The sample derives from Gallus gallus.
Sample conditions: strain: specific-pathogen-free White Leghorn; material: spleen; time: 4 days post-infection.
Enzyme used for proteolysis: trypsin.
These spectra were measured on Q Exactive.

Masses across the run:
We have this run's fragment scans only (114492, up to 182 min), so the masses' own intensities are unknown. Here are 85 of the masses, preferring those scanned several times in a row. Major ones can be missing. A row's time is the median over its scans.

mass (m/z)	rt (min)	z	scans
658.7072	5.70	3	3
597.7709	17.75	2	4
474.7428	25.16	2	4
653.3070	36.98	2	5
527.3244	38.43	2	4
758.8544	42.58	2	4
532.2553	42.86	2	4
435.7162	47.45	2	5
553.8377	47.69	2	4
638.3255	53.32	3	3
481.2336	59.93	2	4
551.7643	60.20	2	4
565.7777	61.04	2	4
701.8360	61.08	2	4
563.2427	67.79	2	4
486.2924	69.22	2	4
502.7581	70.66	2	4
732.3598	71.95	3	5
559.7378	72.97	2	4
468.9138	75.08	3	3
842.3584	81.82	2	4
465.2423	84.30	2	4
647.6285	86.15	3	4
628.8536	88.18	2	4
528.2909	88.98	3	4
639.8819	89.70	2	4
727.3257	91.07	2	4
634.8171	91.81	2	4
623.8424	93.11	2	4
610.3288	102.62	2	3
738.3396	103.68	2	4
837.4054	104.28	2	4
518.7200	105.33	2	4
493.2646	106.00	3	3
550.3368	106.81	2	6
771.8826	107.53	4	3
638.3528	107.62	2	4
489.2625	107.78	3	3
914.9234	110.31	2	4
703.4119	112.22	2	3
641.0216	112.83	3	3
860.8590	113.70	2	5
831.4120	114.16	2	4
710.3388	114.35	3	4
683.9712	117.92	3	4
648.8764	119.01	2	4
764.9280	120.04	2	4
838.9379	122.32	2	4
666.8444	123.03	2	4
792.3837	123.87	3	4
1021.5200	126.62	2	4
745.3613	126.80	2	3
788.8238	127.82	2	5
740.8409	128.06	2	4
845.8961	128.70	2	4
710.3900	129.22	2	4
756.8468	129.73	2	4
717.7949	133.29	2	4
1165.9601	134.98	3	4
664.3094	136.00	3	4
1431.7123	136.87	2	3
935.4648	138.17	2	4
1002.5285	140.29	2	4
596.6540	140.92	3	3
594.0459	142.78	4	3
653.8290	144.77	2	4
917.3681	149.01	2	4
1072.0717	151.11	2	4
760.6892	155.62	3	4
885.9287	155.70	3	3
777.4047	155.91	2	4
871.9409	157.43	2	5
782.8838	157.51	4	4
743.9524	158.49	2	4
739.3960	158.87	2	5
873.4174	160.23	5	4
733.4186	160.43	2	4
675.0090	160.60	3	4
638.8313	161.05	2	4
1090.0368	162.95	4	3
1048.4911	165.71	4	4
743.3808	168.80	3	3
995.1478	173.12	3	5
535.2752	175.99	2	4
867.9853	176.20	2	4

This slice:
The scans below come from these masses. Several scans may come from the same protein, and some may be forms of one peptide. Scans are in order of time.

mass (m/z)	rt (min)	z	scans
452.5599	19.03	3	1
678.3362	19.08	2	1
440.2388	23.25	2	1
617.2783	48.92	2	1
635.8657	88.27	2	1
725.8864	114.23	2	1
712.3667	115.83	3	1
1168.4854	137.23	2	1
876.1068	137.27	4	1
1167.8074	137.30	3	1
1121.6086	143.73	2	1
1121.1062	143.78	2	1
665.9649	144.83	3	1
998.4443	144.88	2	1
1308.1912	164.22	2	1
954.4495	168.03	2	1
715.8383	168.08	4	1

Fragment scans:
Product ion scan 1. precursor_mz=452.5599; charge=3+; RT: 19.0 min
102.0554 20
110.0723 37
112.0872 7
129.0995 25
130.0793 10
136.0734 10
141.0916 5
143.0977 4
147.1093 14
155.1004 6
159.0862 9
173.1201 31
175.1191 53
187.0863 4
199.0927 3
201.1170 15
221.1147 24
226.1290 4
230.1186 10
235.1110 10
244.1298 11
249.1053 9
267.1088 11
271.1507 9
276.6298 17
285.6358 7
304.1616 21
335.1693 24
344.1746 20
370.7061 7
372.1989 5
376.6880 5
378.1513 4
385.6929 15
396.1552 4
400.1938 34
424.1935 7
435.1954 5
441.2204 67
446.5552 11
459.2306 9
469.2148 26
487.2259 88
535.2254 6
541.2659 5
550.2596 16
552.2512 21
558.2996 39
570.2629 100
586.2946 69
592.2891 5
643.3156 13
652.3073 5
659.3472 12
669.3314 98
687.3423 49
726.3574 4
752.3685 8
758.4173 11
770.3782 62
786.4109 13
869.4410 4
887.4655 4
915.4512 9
Top candidate: RNESVTVEHER (99%)
From: Lysophosphatidylserine lipase ABHD12 (ABHD12, Q5ZIN0)
Fragment assignments:
102.0554,imm(E)
110.0723,imm(H)
112.0872,imm(R-NH3)
175.1191,y1
221.1147,y3 2+
235.1110,b4-H2O 2+
267.1088,internal EH
271.1507,b2
276.6298,y4-H2O 2+
285.6358,y4 2+
304.1616,y2
335.1693,y5 2+
344.1746,b6 2+
372.1989,a3
376.6880,y6-H2O 2+
385.6929,y6 2+
400.1938,b3
424.1935,y3-NH3
441.2204,y3
446.5552,p-H2O 3+
459.2306,a4
469.2148,b4-H2O
487.2259,b4
552.2512,y4-H2O
558.2996,a5
570.2629,y4
586.2946,b5
652.3073,y5-NH3
659.3472,a6
669.3314,y5
687.3423,b6
752.3685,y6-H2O
758.4173,a7
770.3782,y6
786.4109,b7
869.4410,y7
915.4512,b8

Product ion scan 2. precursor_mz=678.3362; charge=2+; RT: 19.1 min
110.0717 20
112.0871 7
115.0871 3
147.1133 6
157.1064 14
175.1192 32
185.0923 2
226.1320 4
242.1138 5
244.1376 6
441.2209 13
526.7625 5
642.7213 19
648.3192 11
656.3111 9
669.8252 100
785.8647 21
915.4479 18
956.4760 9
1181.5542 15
The same neutral mass as scan 1, in a different charge state and at about the same time. Shared peaks include that scan's b8, y1 and y3.
Top candidate: RNESVTVEHER (90%)
From: Lysophosphatidylserine lipase ABHD12 (ABHD12, Q5ZIN0)
Fragment assignments:
110.0717,imm(H)
112.0871,imm(R-NH3)
175.1192,y1
441.2209,y3
526.7625,b9 2+
669.8252,p-NH3 2+
915.4479,b8
956.4760,y8
1181.5542,b10

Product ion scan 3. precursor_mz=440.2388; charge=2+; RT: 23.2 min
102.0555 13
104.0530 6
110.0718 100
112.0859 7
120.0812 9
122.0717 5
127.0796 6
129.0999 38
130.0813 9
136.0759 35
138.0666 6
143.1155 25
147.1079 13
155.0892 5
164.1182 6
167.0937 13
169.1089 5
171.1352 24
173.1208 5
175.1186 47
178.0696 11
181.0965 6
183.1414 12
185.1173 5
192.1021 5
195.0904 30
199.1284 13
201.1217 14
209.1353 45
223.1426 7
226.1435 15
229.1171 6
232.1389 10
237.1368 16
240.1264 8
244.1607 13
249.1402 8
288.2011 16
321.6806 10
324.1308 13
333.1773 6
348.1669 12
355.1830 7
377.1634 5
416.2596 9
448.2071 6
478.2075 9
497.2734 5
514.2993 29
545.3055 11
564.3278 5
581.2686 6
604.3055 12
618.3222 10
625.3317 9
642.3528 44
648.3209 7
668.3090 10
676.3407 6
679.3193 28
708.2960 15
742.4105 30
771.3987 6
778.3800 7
Top candidate: HLDPELR (98%)
From: Importin 4 (IPO4, A0A8V0XBM8)
Fragment assignments:
102.0555,imm(E)
110.0718,imm(H)
112.0859,imm(R-NH3)
175.1186,y1
249.1402,y4-NH3 2+
288.2011,y2
348.1669,b3-H2O
497.2734,y4-NH3
514.2993,y4
742.4105,y6
Further peaks fit a co-eluting peptide: GHEPKEPEQLR (3+, m/z 440.56): b3 324.1308, y3 416.2596, y4 545.3055, y5 642.3528, y6 771.3987

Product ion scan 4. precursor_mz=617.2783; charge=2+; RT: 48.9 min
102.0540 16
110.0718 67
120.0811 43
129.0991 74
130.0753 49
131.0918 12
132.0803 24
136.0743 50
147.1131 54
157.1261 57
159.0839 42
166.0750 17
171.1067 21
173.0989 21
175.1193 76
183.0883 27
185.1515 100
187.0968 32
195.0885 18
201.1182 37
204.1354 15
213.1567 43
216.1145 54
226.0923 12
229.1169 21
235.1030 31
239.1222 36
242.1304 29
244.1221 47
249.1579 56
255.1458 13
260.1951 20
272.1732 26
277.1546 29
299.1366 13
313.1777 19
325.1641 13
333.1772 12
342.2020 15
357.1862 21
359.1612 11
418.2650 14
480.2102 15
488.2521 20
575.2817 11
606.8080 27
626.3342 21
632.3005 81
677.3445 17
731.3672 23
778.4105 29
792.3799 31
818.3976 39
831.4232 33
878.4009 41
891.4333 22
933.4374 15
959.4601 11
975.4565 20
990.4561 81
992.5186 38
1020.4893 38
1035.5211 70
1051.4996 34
Top candidate: GWGDSVGSPSER (99%)
From: Lysophosphatidylserine lipase ABHD12 (ABHD12, Q5ZIN0)
Fragment assignments:
102.0540,imm(E)
175.1193,y1
216.1145,a2
357.1862,y7-H2O 2+
488.2521,y4
575.2817,y5
632.3005,y6
731.3672,y7
818.3976,y8
933.4374,y9
990.4561,y10

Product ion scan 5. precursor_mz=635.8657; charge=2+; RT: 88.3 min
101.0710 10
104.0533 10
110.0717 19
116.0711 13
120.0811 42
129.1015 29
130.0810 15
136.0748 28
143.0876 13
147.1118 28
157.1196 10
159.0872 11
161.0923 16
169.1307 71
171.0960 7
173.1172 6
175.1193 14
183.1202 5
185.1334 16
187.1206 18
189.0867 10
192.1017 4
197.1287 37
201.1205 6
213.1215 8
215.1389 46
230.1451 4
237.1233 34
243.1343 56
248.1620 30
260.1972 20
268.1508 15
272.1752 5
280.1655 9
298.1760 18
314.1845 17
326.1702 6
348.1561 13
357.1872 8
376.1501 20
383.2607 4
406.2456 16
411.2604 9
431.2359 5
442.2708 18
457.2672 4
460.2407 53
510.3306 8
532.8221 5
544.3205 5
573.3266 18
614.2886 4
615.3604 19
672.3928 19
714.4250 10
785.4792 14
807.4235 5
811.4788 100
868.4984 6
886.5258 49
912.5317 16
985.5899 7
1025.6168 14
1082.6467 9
Top candidate: STPVTIVLPDTK (99%)
From: 116 kDa U5 small nuclear ribonucleoprotein component (EFTUD2, Q5F3X4)
Fragment assignments:
129.1015,y1-H2O
147.1118,y1
161.0923,a2
189.0867,b2
248.1620,y2
280.1655,internal TPV-H2O
298.1760,internal TPV
326.1702,internal LPD
411.2604,internal PVTI
460.2407,y4
510.3306,internal PVTIV
532.8221,y10-H2O 2+
573.3266,y5
672.3928,y6
785.4792,y7
886.5258,y8
985.5899,y9
1082.6467,y10

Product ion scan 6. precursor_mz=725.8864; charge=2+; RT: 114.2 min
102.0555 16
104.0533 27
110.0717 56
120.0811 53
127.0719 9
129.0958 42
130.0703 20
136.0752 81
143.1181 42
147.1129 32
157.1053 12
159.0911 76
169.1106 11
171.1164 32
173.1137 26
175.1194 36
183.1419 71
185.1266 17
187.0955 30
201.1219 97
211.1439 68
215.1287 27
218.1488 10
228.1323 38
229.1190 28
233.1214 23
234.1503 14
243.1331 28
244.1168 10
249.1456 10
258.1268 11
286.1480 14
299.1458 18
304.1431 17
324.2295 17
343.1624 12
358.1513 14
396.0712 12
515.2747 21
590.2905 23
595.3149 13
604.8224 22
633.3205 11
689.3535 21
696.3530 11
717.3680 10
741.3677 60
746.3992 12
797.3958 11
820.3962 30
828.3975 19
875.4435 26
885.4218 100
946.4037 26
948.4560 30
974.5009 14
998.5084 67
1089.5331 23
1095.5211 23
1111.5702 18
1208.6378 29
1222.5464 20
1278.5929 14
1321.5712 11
Top candidate: LEPLLGSPEPWGR (99%)
From: Importin 4 (IPO4, A0A8V0XBM8)
Fragment assignments:
102.0555,imm(E)
159.0911,imm(W)
175.1194,y1
243.1331,b2
324.2295,internal PLL
515.2747,y4
604.8224,y11 2+
717.3680,p-NH3 2+
741.3677,y6
828.3975,y7
885.4218,y8
998.5084,y9
1208.6378,y11

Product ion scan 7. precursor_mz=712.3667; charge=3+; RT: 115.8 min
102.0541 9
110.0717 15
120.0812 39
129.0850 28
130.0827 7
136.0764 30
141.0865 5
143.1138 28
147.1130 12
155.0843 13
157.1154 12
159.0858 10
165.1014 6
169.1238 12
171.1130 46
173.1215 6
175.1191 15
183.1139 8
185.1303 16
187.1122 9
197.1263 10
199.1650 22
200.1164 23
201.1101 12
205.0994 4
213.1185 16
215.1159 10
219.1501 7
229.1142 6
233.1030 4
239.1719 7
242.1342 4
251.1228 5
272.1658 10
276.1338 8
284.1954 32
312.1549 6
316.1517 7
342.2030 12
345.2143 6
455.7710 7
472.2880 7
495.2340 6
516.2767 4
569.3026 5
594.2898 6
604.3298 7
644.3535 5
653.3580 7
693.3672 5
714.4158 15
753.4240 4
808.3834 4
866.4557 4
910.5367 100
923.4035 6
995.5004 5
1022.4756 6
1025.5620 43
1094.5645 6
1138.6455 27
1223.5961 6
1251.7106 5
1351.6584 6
Top candidate: AGAASLDVVQEVEYVKEEAK (90%)
From: Probable ATP-dependent RNA helicase DDX41 (DDX41, A0A8V0Y242)
Fragment assignments:
102.0541,imm(E)
136.0764,imm(Y)
147.1130,y1
604.3298,y5
866.4557,y7
995.5004,y8
1094.5645,y9
1223.5961,y10
1351.6584,y11

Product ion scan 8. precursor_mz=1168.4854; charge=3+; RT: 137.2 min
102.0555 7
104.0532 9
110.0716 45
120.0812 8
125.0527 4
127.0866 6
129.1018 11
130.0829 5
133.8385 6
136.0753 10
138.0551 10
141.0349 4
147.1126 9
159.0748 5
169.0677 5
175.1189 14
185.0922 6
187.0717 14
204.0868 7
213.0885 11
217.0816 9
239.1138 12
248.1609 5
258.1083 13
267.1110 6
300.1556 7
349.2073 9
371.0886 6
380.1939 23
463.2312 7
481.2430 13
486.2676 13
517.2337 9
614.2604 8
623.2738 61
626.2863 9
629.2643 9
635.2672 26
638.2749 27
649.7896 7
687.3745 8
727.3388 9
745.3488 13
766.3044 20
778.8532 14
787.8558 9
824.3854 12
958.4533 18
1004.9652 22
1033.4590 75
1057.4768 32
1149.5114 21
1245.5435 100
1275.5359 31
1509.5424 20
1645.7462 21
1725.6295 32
Top candidate: IEHTYTGGVDSDLGEAMSEC[Methylthio]DPDGPLMC[Methylthio]HTTK via the M+2 peak (90%)
From: 116 kDa U5 small nuclear ribonucleoprotein component (EFTUD2, Q5F3X4)
Fragment assignments:
102.0555,imm(E)
104.0532,imm(M)
110.0716,imm(H)
129.1018,y1-H2O
136.0753,imm(Y)
147.1126,y1
159.0748,internal TG
185.0922,internal DP-CO
187.0717,internal GE
213.0885,internal DP
217.0816,internal SE
239.1138,internal HT
248.1609,y2
258.1083,internal GEA
267.1110,internal EH
300.1556,internal LGE
349.2073,y3
380.1939,b3
463.2312,b4-H2O
481.2430,b4
486.2676,y4
517.2337,y9 2+
614.2604,y11-H2O 2+
623.2738,y11 2+
626.2863,b5-H2O
629.2643,b12-H2O 2+
635.2672,y5
638.2749,b12 2+
727.3388,b6-H2O
745.3488,b6
766.3044,y6
778.8532,b15-H2O 2+
787.8558,b15 2+
958.4533,b9
1033.4590,y9
1245.5435,y11
1275.5359,b12
1509.5424,y13
1645.7462,b16
1725.6295,y15

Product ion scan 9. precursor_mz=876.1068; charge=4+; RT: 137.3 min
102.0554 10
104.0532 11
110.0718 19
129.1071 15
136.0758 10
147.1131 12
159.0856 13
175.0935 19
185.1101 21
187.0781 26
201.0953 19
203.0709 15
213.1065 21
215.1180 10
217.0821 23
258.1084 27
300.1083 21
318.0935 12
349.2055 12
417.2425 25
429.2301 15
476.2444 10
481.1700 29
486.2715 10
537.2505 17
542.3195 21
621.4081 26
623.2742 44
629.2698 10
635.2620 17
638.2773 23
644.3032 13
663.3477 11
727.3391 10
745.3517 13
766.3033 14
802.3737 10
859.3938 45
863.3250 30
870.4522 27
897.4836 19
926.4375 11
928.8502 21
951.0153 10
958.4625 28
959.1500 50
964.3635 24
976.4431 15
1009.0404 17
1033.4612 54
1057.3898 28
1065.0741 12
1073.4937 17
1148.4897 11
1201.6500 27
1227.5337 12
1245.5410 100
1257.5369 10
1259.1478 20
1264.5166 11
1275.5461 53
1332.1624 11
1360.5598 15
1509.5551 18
Top candidate: IEHTYTGGVDSDLGEAMSEC[Methylthio]DPDGPLMC[Methylthio]HTTK (99%)
From: 116 kDa U5 small nuclear ribonucleoprotein component (EFTUD2, Q5F3X4)
Fragment assignments:
102.0554,imm(E)
104.0532,imm(M)
110.0718,imm(H)
136.0758,imm(Y)
147.1131,y1
217.0821,internal SE
258.1084,internal GEA
318.0935,internal DSD
349.2055,y3
486.2715,y4
537.2505,b10 2+
623.2742,y11 2+
629.2698,b12-H2O 2+
635.2620,y5
638.2773,b12 2+
644.3032,b5
727.3391,b6-H2O
745.3517,b6
766.3033,y6
802.3737,b7
859.3938,b8
863.3250,y15 2+
928.8502,y16 2+
958.4625,b9
964.3635,y17 2+
976.4431,y8
1033.4612,y9
1057.3898,y19 2+
1073.4937,b10
1148.4897,y10
1227.5337,y11-H2O
1245.5410,y11
1257.5369,b12-H2O
1275.5461,b12
1360.5598,y12
1509.5551,y13

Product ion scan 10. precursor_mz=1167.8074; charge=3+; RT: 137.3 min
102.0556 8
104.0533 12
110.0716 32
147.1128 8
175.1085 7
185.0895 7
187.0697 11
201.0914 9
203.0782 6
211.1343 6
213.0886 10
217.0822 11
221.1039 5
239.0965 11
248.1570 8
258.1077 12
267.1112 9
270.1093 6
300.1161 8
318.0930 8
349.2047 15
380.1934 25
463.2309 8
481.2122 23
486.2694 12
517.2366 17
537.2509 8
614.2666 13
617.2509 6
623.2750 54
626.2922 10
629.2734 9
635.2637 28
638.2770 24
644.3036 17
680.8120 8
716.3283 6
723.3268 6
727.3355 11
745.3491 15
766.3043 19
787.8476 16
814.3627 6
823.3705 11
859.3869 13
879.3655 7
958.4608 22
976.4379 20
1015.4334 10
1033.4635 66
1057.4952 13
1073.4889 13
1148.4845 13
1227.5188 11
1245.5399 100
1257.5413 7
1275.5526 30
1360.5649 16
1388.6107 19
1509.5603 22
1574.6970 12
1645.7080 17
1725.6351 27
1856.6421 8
The same neutral mass as scan 9, in a different charge state and at about the same time. Recurring here: that scan's y6, y8, y9, y10, y11, y11 2+, y12 and y13.
Top candidate: IEHTYTGGVDSDLGEAMSEC[Methylthio]DPDGPLMC[Methylthio]HTTK (99%)
From: 116 kDa U5 small nuclear ribonucleoprotein component (EFTUD2, Q5F3X4)
Fragment assignments:
102.0556,imm(E)
104.0533,imm(M)
110.0716,imm(H)
147.1128,y1
175.1085,y3 2+
187.0697,internal GE
213.0886,internal DP
217.0822,internal SE
248.1570,y2
258.1077,internal GEA
270.1093,internal PDG
318.0930,internal DSD
349.2047,y3
380.1934,b3
463.2309,b4-H2O
486.2694,y4
517.2366,y9 2+
537.2509,b10 2+
614.2666,y11-H2O 2+
617.2509,y5-H2O
623.2750,y11 2+
626.2922,b5-H2O
629.2734,b12-H2O 2+
635.2637,y5
638.2770,b12 2+
644.3036,b5
723.3268,b14 2+
727.3355,b6-H2O
745.3491,b6
766.3043,y6
787.8476,b15 2+
814.3627,b16-H2O 2+
823.3705,b16 2+
859.3869,b8
958.4608,b9
976.4379,y8
1033.4635,y9
1073.4889,b10
1148.4845,y10
1227.5188,y11-H2O
1245.5399,y11
1257.5413,b12-H2O
1275.5526,b12
1360.5649,y12
1388.6107,b13
1509.5603,y13
1574.6970,b15
1645.7080,b16
1725.6351,y15

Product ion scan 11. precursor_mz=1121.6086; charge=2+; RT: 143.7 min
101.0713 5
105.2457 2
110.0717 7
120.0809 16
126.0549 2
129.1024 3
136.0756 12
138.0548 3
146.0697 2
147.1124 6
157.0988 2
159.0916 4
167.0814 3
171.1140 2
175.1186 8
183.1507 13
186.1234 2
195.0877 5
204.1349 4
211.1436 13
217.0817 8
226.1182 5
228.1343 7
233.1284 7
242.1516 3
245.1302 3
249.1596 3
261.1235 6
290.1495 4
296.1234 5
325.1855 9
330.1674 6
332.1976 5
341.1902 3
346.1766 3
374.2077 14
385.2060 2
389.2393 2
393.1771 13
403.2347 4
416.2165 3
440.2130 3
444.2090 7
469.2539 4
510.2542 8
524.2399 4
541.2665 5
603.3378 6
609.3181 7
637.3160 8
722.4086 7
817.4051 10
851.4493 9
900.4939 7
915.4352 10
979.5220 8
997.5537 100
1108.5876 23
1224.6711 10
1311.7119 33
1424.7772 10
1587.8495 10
Top candidate: TDLNPIYISVQPPSIDVLEK via the M+1 peak (99%)
From: Guanylate kinase 1 (A0A8V1ACL2)
Fragment assignments:
101.0713,imm(Q)
129.1024,y1-H2O
136.0756,imm(Y)
147.1124,y1
183.1507,internal PI-CO
211.1436,internal PI
217.0817,b2
226.1182,internal QP
228.1343,internal LN
325.1855,internal LNP
330.1674,b3
374.2077,internal PIY
389.2393,y3
440.2130,internal DLNP
444.2090,b4
510.2542,internal PPSID
524.2399,b5-NH3
541.2665,b5
603.3378,y5
609.3181,internal PPSIDV
637.3160,b6-NH3
817.4051,b7
900.4939,y8
997.5537,y9
1108.5876,y10-NH3
1224.6711,y11
1311.7119,y12
1424.7772,y13
1587.8495,y14

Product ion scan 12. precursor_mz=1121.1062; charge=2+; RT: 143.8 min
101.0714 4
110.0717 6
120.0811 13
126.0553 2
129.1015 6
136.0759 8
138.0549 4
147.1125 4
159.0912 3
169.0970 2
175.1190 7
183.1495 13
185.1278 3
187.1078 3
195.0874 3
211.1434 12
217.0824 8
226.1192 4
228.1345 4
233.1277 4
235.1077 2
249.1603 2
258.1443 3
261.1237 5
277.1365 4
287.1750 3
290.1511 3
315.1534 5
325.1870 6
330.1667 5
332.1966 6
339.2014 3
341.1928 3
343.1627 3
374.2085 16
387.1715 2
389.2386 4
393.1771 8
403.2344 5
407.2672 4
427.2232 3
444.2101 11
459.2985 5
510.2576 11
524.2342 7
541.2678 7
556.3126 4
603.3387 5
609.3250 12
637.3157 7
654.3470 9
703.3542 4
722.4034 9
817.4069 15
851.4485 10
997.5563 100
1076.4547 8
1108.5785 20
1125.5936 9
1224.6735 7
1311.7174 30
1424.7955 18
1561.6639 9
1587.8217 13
Top candidate: TDLNPIYISVQPPSIDVLEK (99%)
From: Guanylate kinase 1 (A0A8V1ACL2)
Fragment assignments:
101.0714,imm(Q)
129.1015,y1-H2O
136.0759,imm(Y)
147.1125,y1
169.0970,internal SV-H2O
183.1495,internal PI-CO
187.1078,internal SV
211.1434,internal PI
217.0824,b2
226.1192,internal QP
228.1345,internal LN
258.1443,y2-H2O
325.1870,internal LNP
330.1667,b3
343.1627,internal DLN
374.2085,internal PIY
389.2386,y3
444.2101,b4
510.2576,internal PPSID
524.2342,b5-NH3
541.2678,b5
603.3387,y5
609.3250,internal PPSIDV
637.3157,b6-NH3
654.3470,b6
817.4069,b7
997.5563,y9
1108.5785,y10-NH3
1224.6735,y11
1311.7174,y12
1424.7955,y13

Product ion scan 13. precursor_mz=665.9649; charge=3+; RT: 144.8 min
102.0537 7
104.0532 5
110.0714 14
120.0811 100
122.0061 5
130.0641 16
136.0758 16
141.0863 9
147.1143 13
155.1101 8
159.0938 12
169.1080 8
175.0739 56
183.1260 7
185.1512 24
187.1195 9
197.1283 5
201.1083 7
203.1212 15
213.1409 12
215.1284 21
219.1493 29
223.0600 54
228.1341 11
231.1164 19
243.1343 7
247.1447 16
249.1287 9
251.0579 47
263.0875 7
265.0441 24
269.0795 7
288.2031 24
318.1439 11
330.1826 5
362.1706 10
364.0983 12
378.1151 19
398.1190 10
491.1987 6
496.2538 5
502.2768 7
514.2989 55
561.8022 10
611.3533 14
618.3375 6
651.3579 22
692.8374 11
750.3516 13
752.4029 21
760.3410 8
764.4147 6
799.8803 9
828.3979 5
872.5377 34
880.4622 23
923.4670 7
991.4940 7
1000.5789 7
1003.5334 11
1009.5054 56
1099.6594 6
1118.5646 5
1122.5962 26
Top candidate: TC[Methylthio]FVDC[Methylthio]LIEQTHPEIR (99%)
From: 116 kDa U5 small nuclear ribonucleoprotein component (EFTUD2, Q5F3X4)
Fragment assignments:
102.0537,imm(E)
110.0714,imm(H)
120.0811,imm(F)
219.1493,internal FV-CO
223.0600,a2
243.1343,internal IE
247.1447,internal FV
263.0875,internal C[Methylthio]L
288.2031,y2
362.1706,internal FVD
364.0983,internal VDC[Methylthio]
378.1151,internal DC[Methylthio]L
398.1190,b3
491.1987,internal DC[Methylthio]LI
496.2538,y8-H2O 2+
514.2989,y4
561.8022,y9 2+
618.3375,y10 2+
651.3579,y5
692.8374,y11 2+
750.3516,y12 2+
752.4029,y6
799.8803,y13 2+
880.4622,y7
991.4940,y8-H2O
1009.5054,y8
1122.5962,y9

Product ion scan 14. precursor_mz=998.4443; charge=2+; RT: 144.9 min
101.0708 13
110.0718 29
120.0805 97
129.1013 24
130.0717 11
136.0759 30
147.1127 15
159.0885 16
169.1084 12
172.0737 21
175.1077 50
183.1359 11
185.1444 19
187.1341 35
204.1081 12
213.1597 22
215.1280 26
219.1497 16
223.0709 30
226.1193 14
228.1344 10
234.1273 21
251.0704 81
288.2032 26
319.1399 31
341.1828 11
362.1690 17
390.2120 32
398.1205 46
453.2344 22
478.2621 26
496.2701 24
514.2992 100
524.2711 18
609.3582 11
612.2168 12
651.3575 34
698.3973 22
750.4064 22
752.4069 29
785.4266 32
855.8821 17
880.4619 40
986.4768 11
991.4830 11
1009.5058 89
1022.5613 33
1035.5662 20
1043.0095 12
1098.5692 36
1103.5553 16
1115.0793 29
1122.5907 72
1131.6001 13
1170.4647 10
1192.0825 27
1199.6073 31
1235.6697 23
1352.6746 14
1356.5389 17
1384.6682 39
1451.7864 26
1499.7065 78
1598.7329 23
The same neutral mass as scan 13, in a different charge state and at about the same time. Shared peaks include scan 13's b3, y2, y4, y5, y6, y7, y8 and y9.
Top candidate: TC[Methylthio]FVDC[Methylthio]LIEQTHPEIR (99%)
From: 116 kDa U5 small nuclear ribonucleoprotein component (EFTUD2, Q5F3X4)
Fragment assignments:
101.0708,imm(Q)
110.0718,imm(H)
120.0805,imm(F)
288.2032,y2
362.1690,internal FVD
398.1205,b3
514.2992,y4
612.2168,b5
651.3575,y5
752.4069,y6
880.4619,y7
1009.5058,y8
1122.5907,y9
1235.6697,y10
1384.6682,y11
1499.7065,y12

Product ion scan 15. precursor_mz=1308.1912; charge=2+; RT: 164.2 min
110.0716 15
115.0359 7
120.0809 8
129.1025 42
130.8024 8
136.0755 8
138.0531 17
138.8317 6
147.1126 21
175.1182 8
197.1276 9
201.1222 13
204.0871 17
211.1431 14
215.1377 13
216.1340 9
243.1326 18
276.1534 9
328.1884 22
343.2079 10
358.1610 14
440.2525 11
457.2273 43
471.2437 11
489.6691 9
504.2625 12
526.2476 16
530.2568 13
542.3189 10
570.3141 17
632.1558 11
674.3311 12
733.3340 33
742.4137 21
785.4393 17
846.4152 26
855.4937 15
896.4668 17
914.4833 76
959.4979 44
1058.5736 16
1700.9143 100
Top candidate: VDLELSKEPGLFDLVIINDDLEK via the M+1 peak (99%)
From: Guanylate kinase 1 (A0A8V1ACL2)
Fragment assignments:
120.0809,imm(F)
129.1025,y1-H2O
147.1126,y1
201.1222,internal LS
215.1377,internal LE-CO
216.1340,internal SK
243.1326,internal LE
276.1534,y2
328.1884,b3
358.1610,internal DLE
457.2273,b4
471.2437,internal DLEL
504.2625,y4
530.2568,internal PGLFD
542.3189,a5
570.3141,b5
733.3340,y6
785.4393,b7
846.4152,y7
896.4668,b8-H2O
914.4833,b8
959.4979,y8
1058.5736,y9
1700.9143,y15

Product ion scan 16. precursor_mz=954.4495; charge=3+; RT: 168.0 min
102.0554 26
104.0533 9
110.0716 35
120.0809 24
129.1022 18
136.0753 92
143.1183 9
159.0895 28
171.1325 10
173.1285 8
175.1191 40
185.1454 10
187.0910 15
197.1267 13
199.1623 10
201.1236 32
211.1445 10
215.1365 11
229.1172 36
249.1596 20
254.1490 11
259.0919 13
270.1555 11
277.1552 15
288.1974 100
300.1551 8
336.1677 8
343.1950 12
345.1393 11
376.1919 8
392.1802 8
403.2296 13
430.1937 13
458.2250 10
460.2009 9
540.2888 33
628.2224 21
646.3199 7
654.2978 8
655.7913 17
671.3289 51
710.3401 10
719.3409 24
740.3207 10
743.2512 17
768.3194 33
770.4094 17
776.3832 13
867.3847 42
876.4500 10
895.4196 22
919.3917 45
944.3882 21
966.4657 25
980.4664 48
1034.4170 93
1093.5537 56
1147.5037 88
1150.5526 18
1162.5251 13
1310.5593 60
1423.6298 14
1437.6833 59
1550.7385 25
Top candidate: VEESGEHVILGTGELYLDC[Methylthio]VMHDLR via the M+1 peak (99%)
From: 116 kDa U5 small nuclear ribonucleoprotein component (EFTUD2, Q5F3X4)
Fragment assignments:
102.0554,imm(E)
104.0533,imm(M)
110.0716,imm(H)
136.0753,imm(Y)
175.1191,y1
201.1236,a2
229.1172,b2
249.1596,internal LY-CO
259.0919,internal EE
277.1552,internal LY
288.1974,y2
300.1551,internal GEL
336.1677,y5 2+
345.1393,internal GTGE
392.1802,internal YLD
403.2296,y3
460.2009,y7 2+
540.2888,y4
654.2978,y5-NH3
655.7913,y10 2+
671.3289,y5
710.3401,b14-H2O 2+
719.3409,b14 2+
740.3207,a7
768.3194,b7
770.4094,y6
867.3847,b8
919.3917,y7
980.4664,b9
1034.4170,y8
1093.5537,b10
1147.5037,y9
1150.5526,b11
1310.5593,y10
1423.6298,y11
1437.6833,b14

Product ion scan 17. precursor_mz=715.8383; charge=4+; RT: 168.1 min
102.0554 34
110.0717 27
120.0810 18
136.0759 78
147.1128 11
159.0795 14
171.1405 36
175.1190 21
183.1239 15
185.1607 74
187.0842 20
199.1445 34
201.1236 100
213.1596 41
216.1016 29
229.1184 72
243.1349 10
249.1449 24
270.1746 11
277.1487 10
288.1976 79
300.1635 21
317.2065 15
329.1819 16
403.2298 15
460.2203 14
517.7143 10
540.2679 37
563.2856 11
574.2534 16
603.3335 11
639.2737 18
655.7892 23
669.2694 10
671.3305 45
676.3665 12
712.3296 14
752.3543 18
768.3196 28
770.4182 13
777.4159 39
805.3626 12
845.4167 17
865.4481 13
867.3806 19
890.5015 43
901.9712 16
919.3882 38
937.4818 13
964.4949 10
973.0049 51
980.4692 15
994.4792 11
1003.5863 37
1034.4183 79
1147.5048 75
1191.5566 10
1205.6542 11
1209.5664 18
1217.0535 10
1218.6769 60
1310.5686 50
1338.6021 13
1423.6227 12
Top candidate: VEESGEHVILGTGELYLDC[Methylthio]VMHDLR (99%)
From: 116 kDa U5 small nuclear ribonucleoprotein component (EFTUD2, Q5F3X4)
Fragment assignments:
102.0554,imm(E)
110.0717,imm(H)
136.0759,imm(Y)
175.1190,y1
201.1236,a2
213.1596,internal VI
229.1184,b2
243.1349,internal EL
329.1819,internal LGTG
403.2298,y3
517.7143,y8 2+
574.2534,y9 2+
655.7892,y10 2+
671.3305,y5
712.3296,y11 2+
768.3196,b7
805.3626,y13 2+
867.3806,b8
919.3882,y7
980.4692,b9
1034.4183,y8
1147.5048,y9
1310.5686,y10

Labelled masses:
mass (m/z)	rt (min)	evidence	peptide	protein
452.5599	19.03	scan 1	RNESVTVEHER	ABHD12
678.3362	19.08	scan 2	RNESVTVEHER	ABHD12
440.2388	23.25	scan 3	HLDPELR	IPO4
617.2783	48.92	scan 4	GWGDSVGSPSER	ABHD12
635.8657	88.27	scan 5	STPVTIVLPDTK	EFTUD2
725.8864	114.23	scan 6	LEPLLGSPEPWGR	IPO4
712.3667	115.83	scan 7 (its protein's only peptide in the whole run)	AGAASLDVVQEVEYVKEEAK	DDX41 (rests on one peptide)
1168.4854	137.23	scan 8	IEHTYTGGVDSDLGEAMSEC[Methylthio]DPDGPLMC[Methylthio]HTTK via the M+2 peak	EFTUD2
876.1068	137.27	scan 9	IEHTYTGGVDSDLGEAMSEC[Methylthio]DPDGPLMC[Methylthio]HTTK	EFTUD2
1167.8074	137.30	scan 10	IEHTYTGGVDSDLGEAMSEC[Methylthio]DPDGPLMC[Methylthio]HTTK	EFTUD2
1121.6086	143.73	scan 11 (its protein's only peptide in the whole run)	TDLNPIYISVQPPSIDVLEK via the M+1 peak	Guanylate kinase 1 (A0A8V1ACL2) (rests on one peptide)
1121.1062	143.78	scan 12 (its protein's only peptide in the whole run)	TDLNPIYISVQPPSIDVLEK	Guanylate kinase 1 (A0A8V1ACL2) (rests on one peptide)
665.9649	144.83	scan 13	TC[Methylthio]FVDC[Methylthio]LIEQTHPEIR	EFTUD2
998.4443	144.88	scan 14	TC[Methylthio]FVDC[Methylthio]LIEQTHPEIR	EFTUD2
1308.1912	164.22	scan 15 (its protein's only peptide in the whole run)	VDLELSKEPGLFDLVIINDDLEK via the M+1 peak	Guanylate kinase 1 (A0A8V1ACL2) (rests on one peptide)
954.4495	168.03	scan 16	VEESGEHVILGTGELYLDC[Methylthio]VMHDLR via the M+1 peak	EFTUD2
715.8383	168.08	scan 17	VEESGEHVILGTGELYLDC[Methylthio]VMHDLR	EFTUD2

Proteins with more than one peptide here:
- Scans 1, 2 and 4: 2 peptides of Lysophosphatidylserine lipase ABHD12 (ABHD12, Q5ZIN0). These scans cover residues 4-14 and 190-201 of its 381 residues.
- Scans 3 and 6: 2 peptides of Importin 4 (IPO4, A0A8V0XBM8). These scans cover residues 98-104 and 376-388 of its 1079 residues.
- Scans 5, 8, 9, 10, 13, 14, 16 and 17: 4 peptides of 116 kDa U5 small nuclear ribonucleoprotein component (EFTUD2, Q5F3X4). These scans cover residues 143-158, 183-194, 449-480 and 621-645 of its 972 residues.
- Scans 11, 12 and 15: 2 peptides of Guanylate kinase 1 (A0A8V1ACL2). These scans cover residues 103-122 and 144-166 of its 188 residues.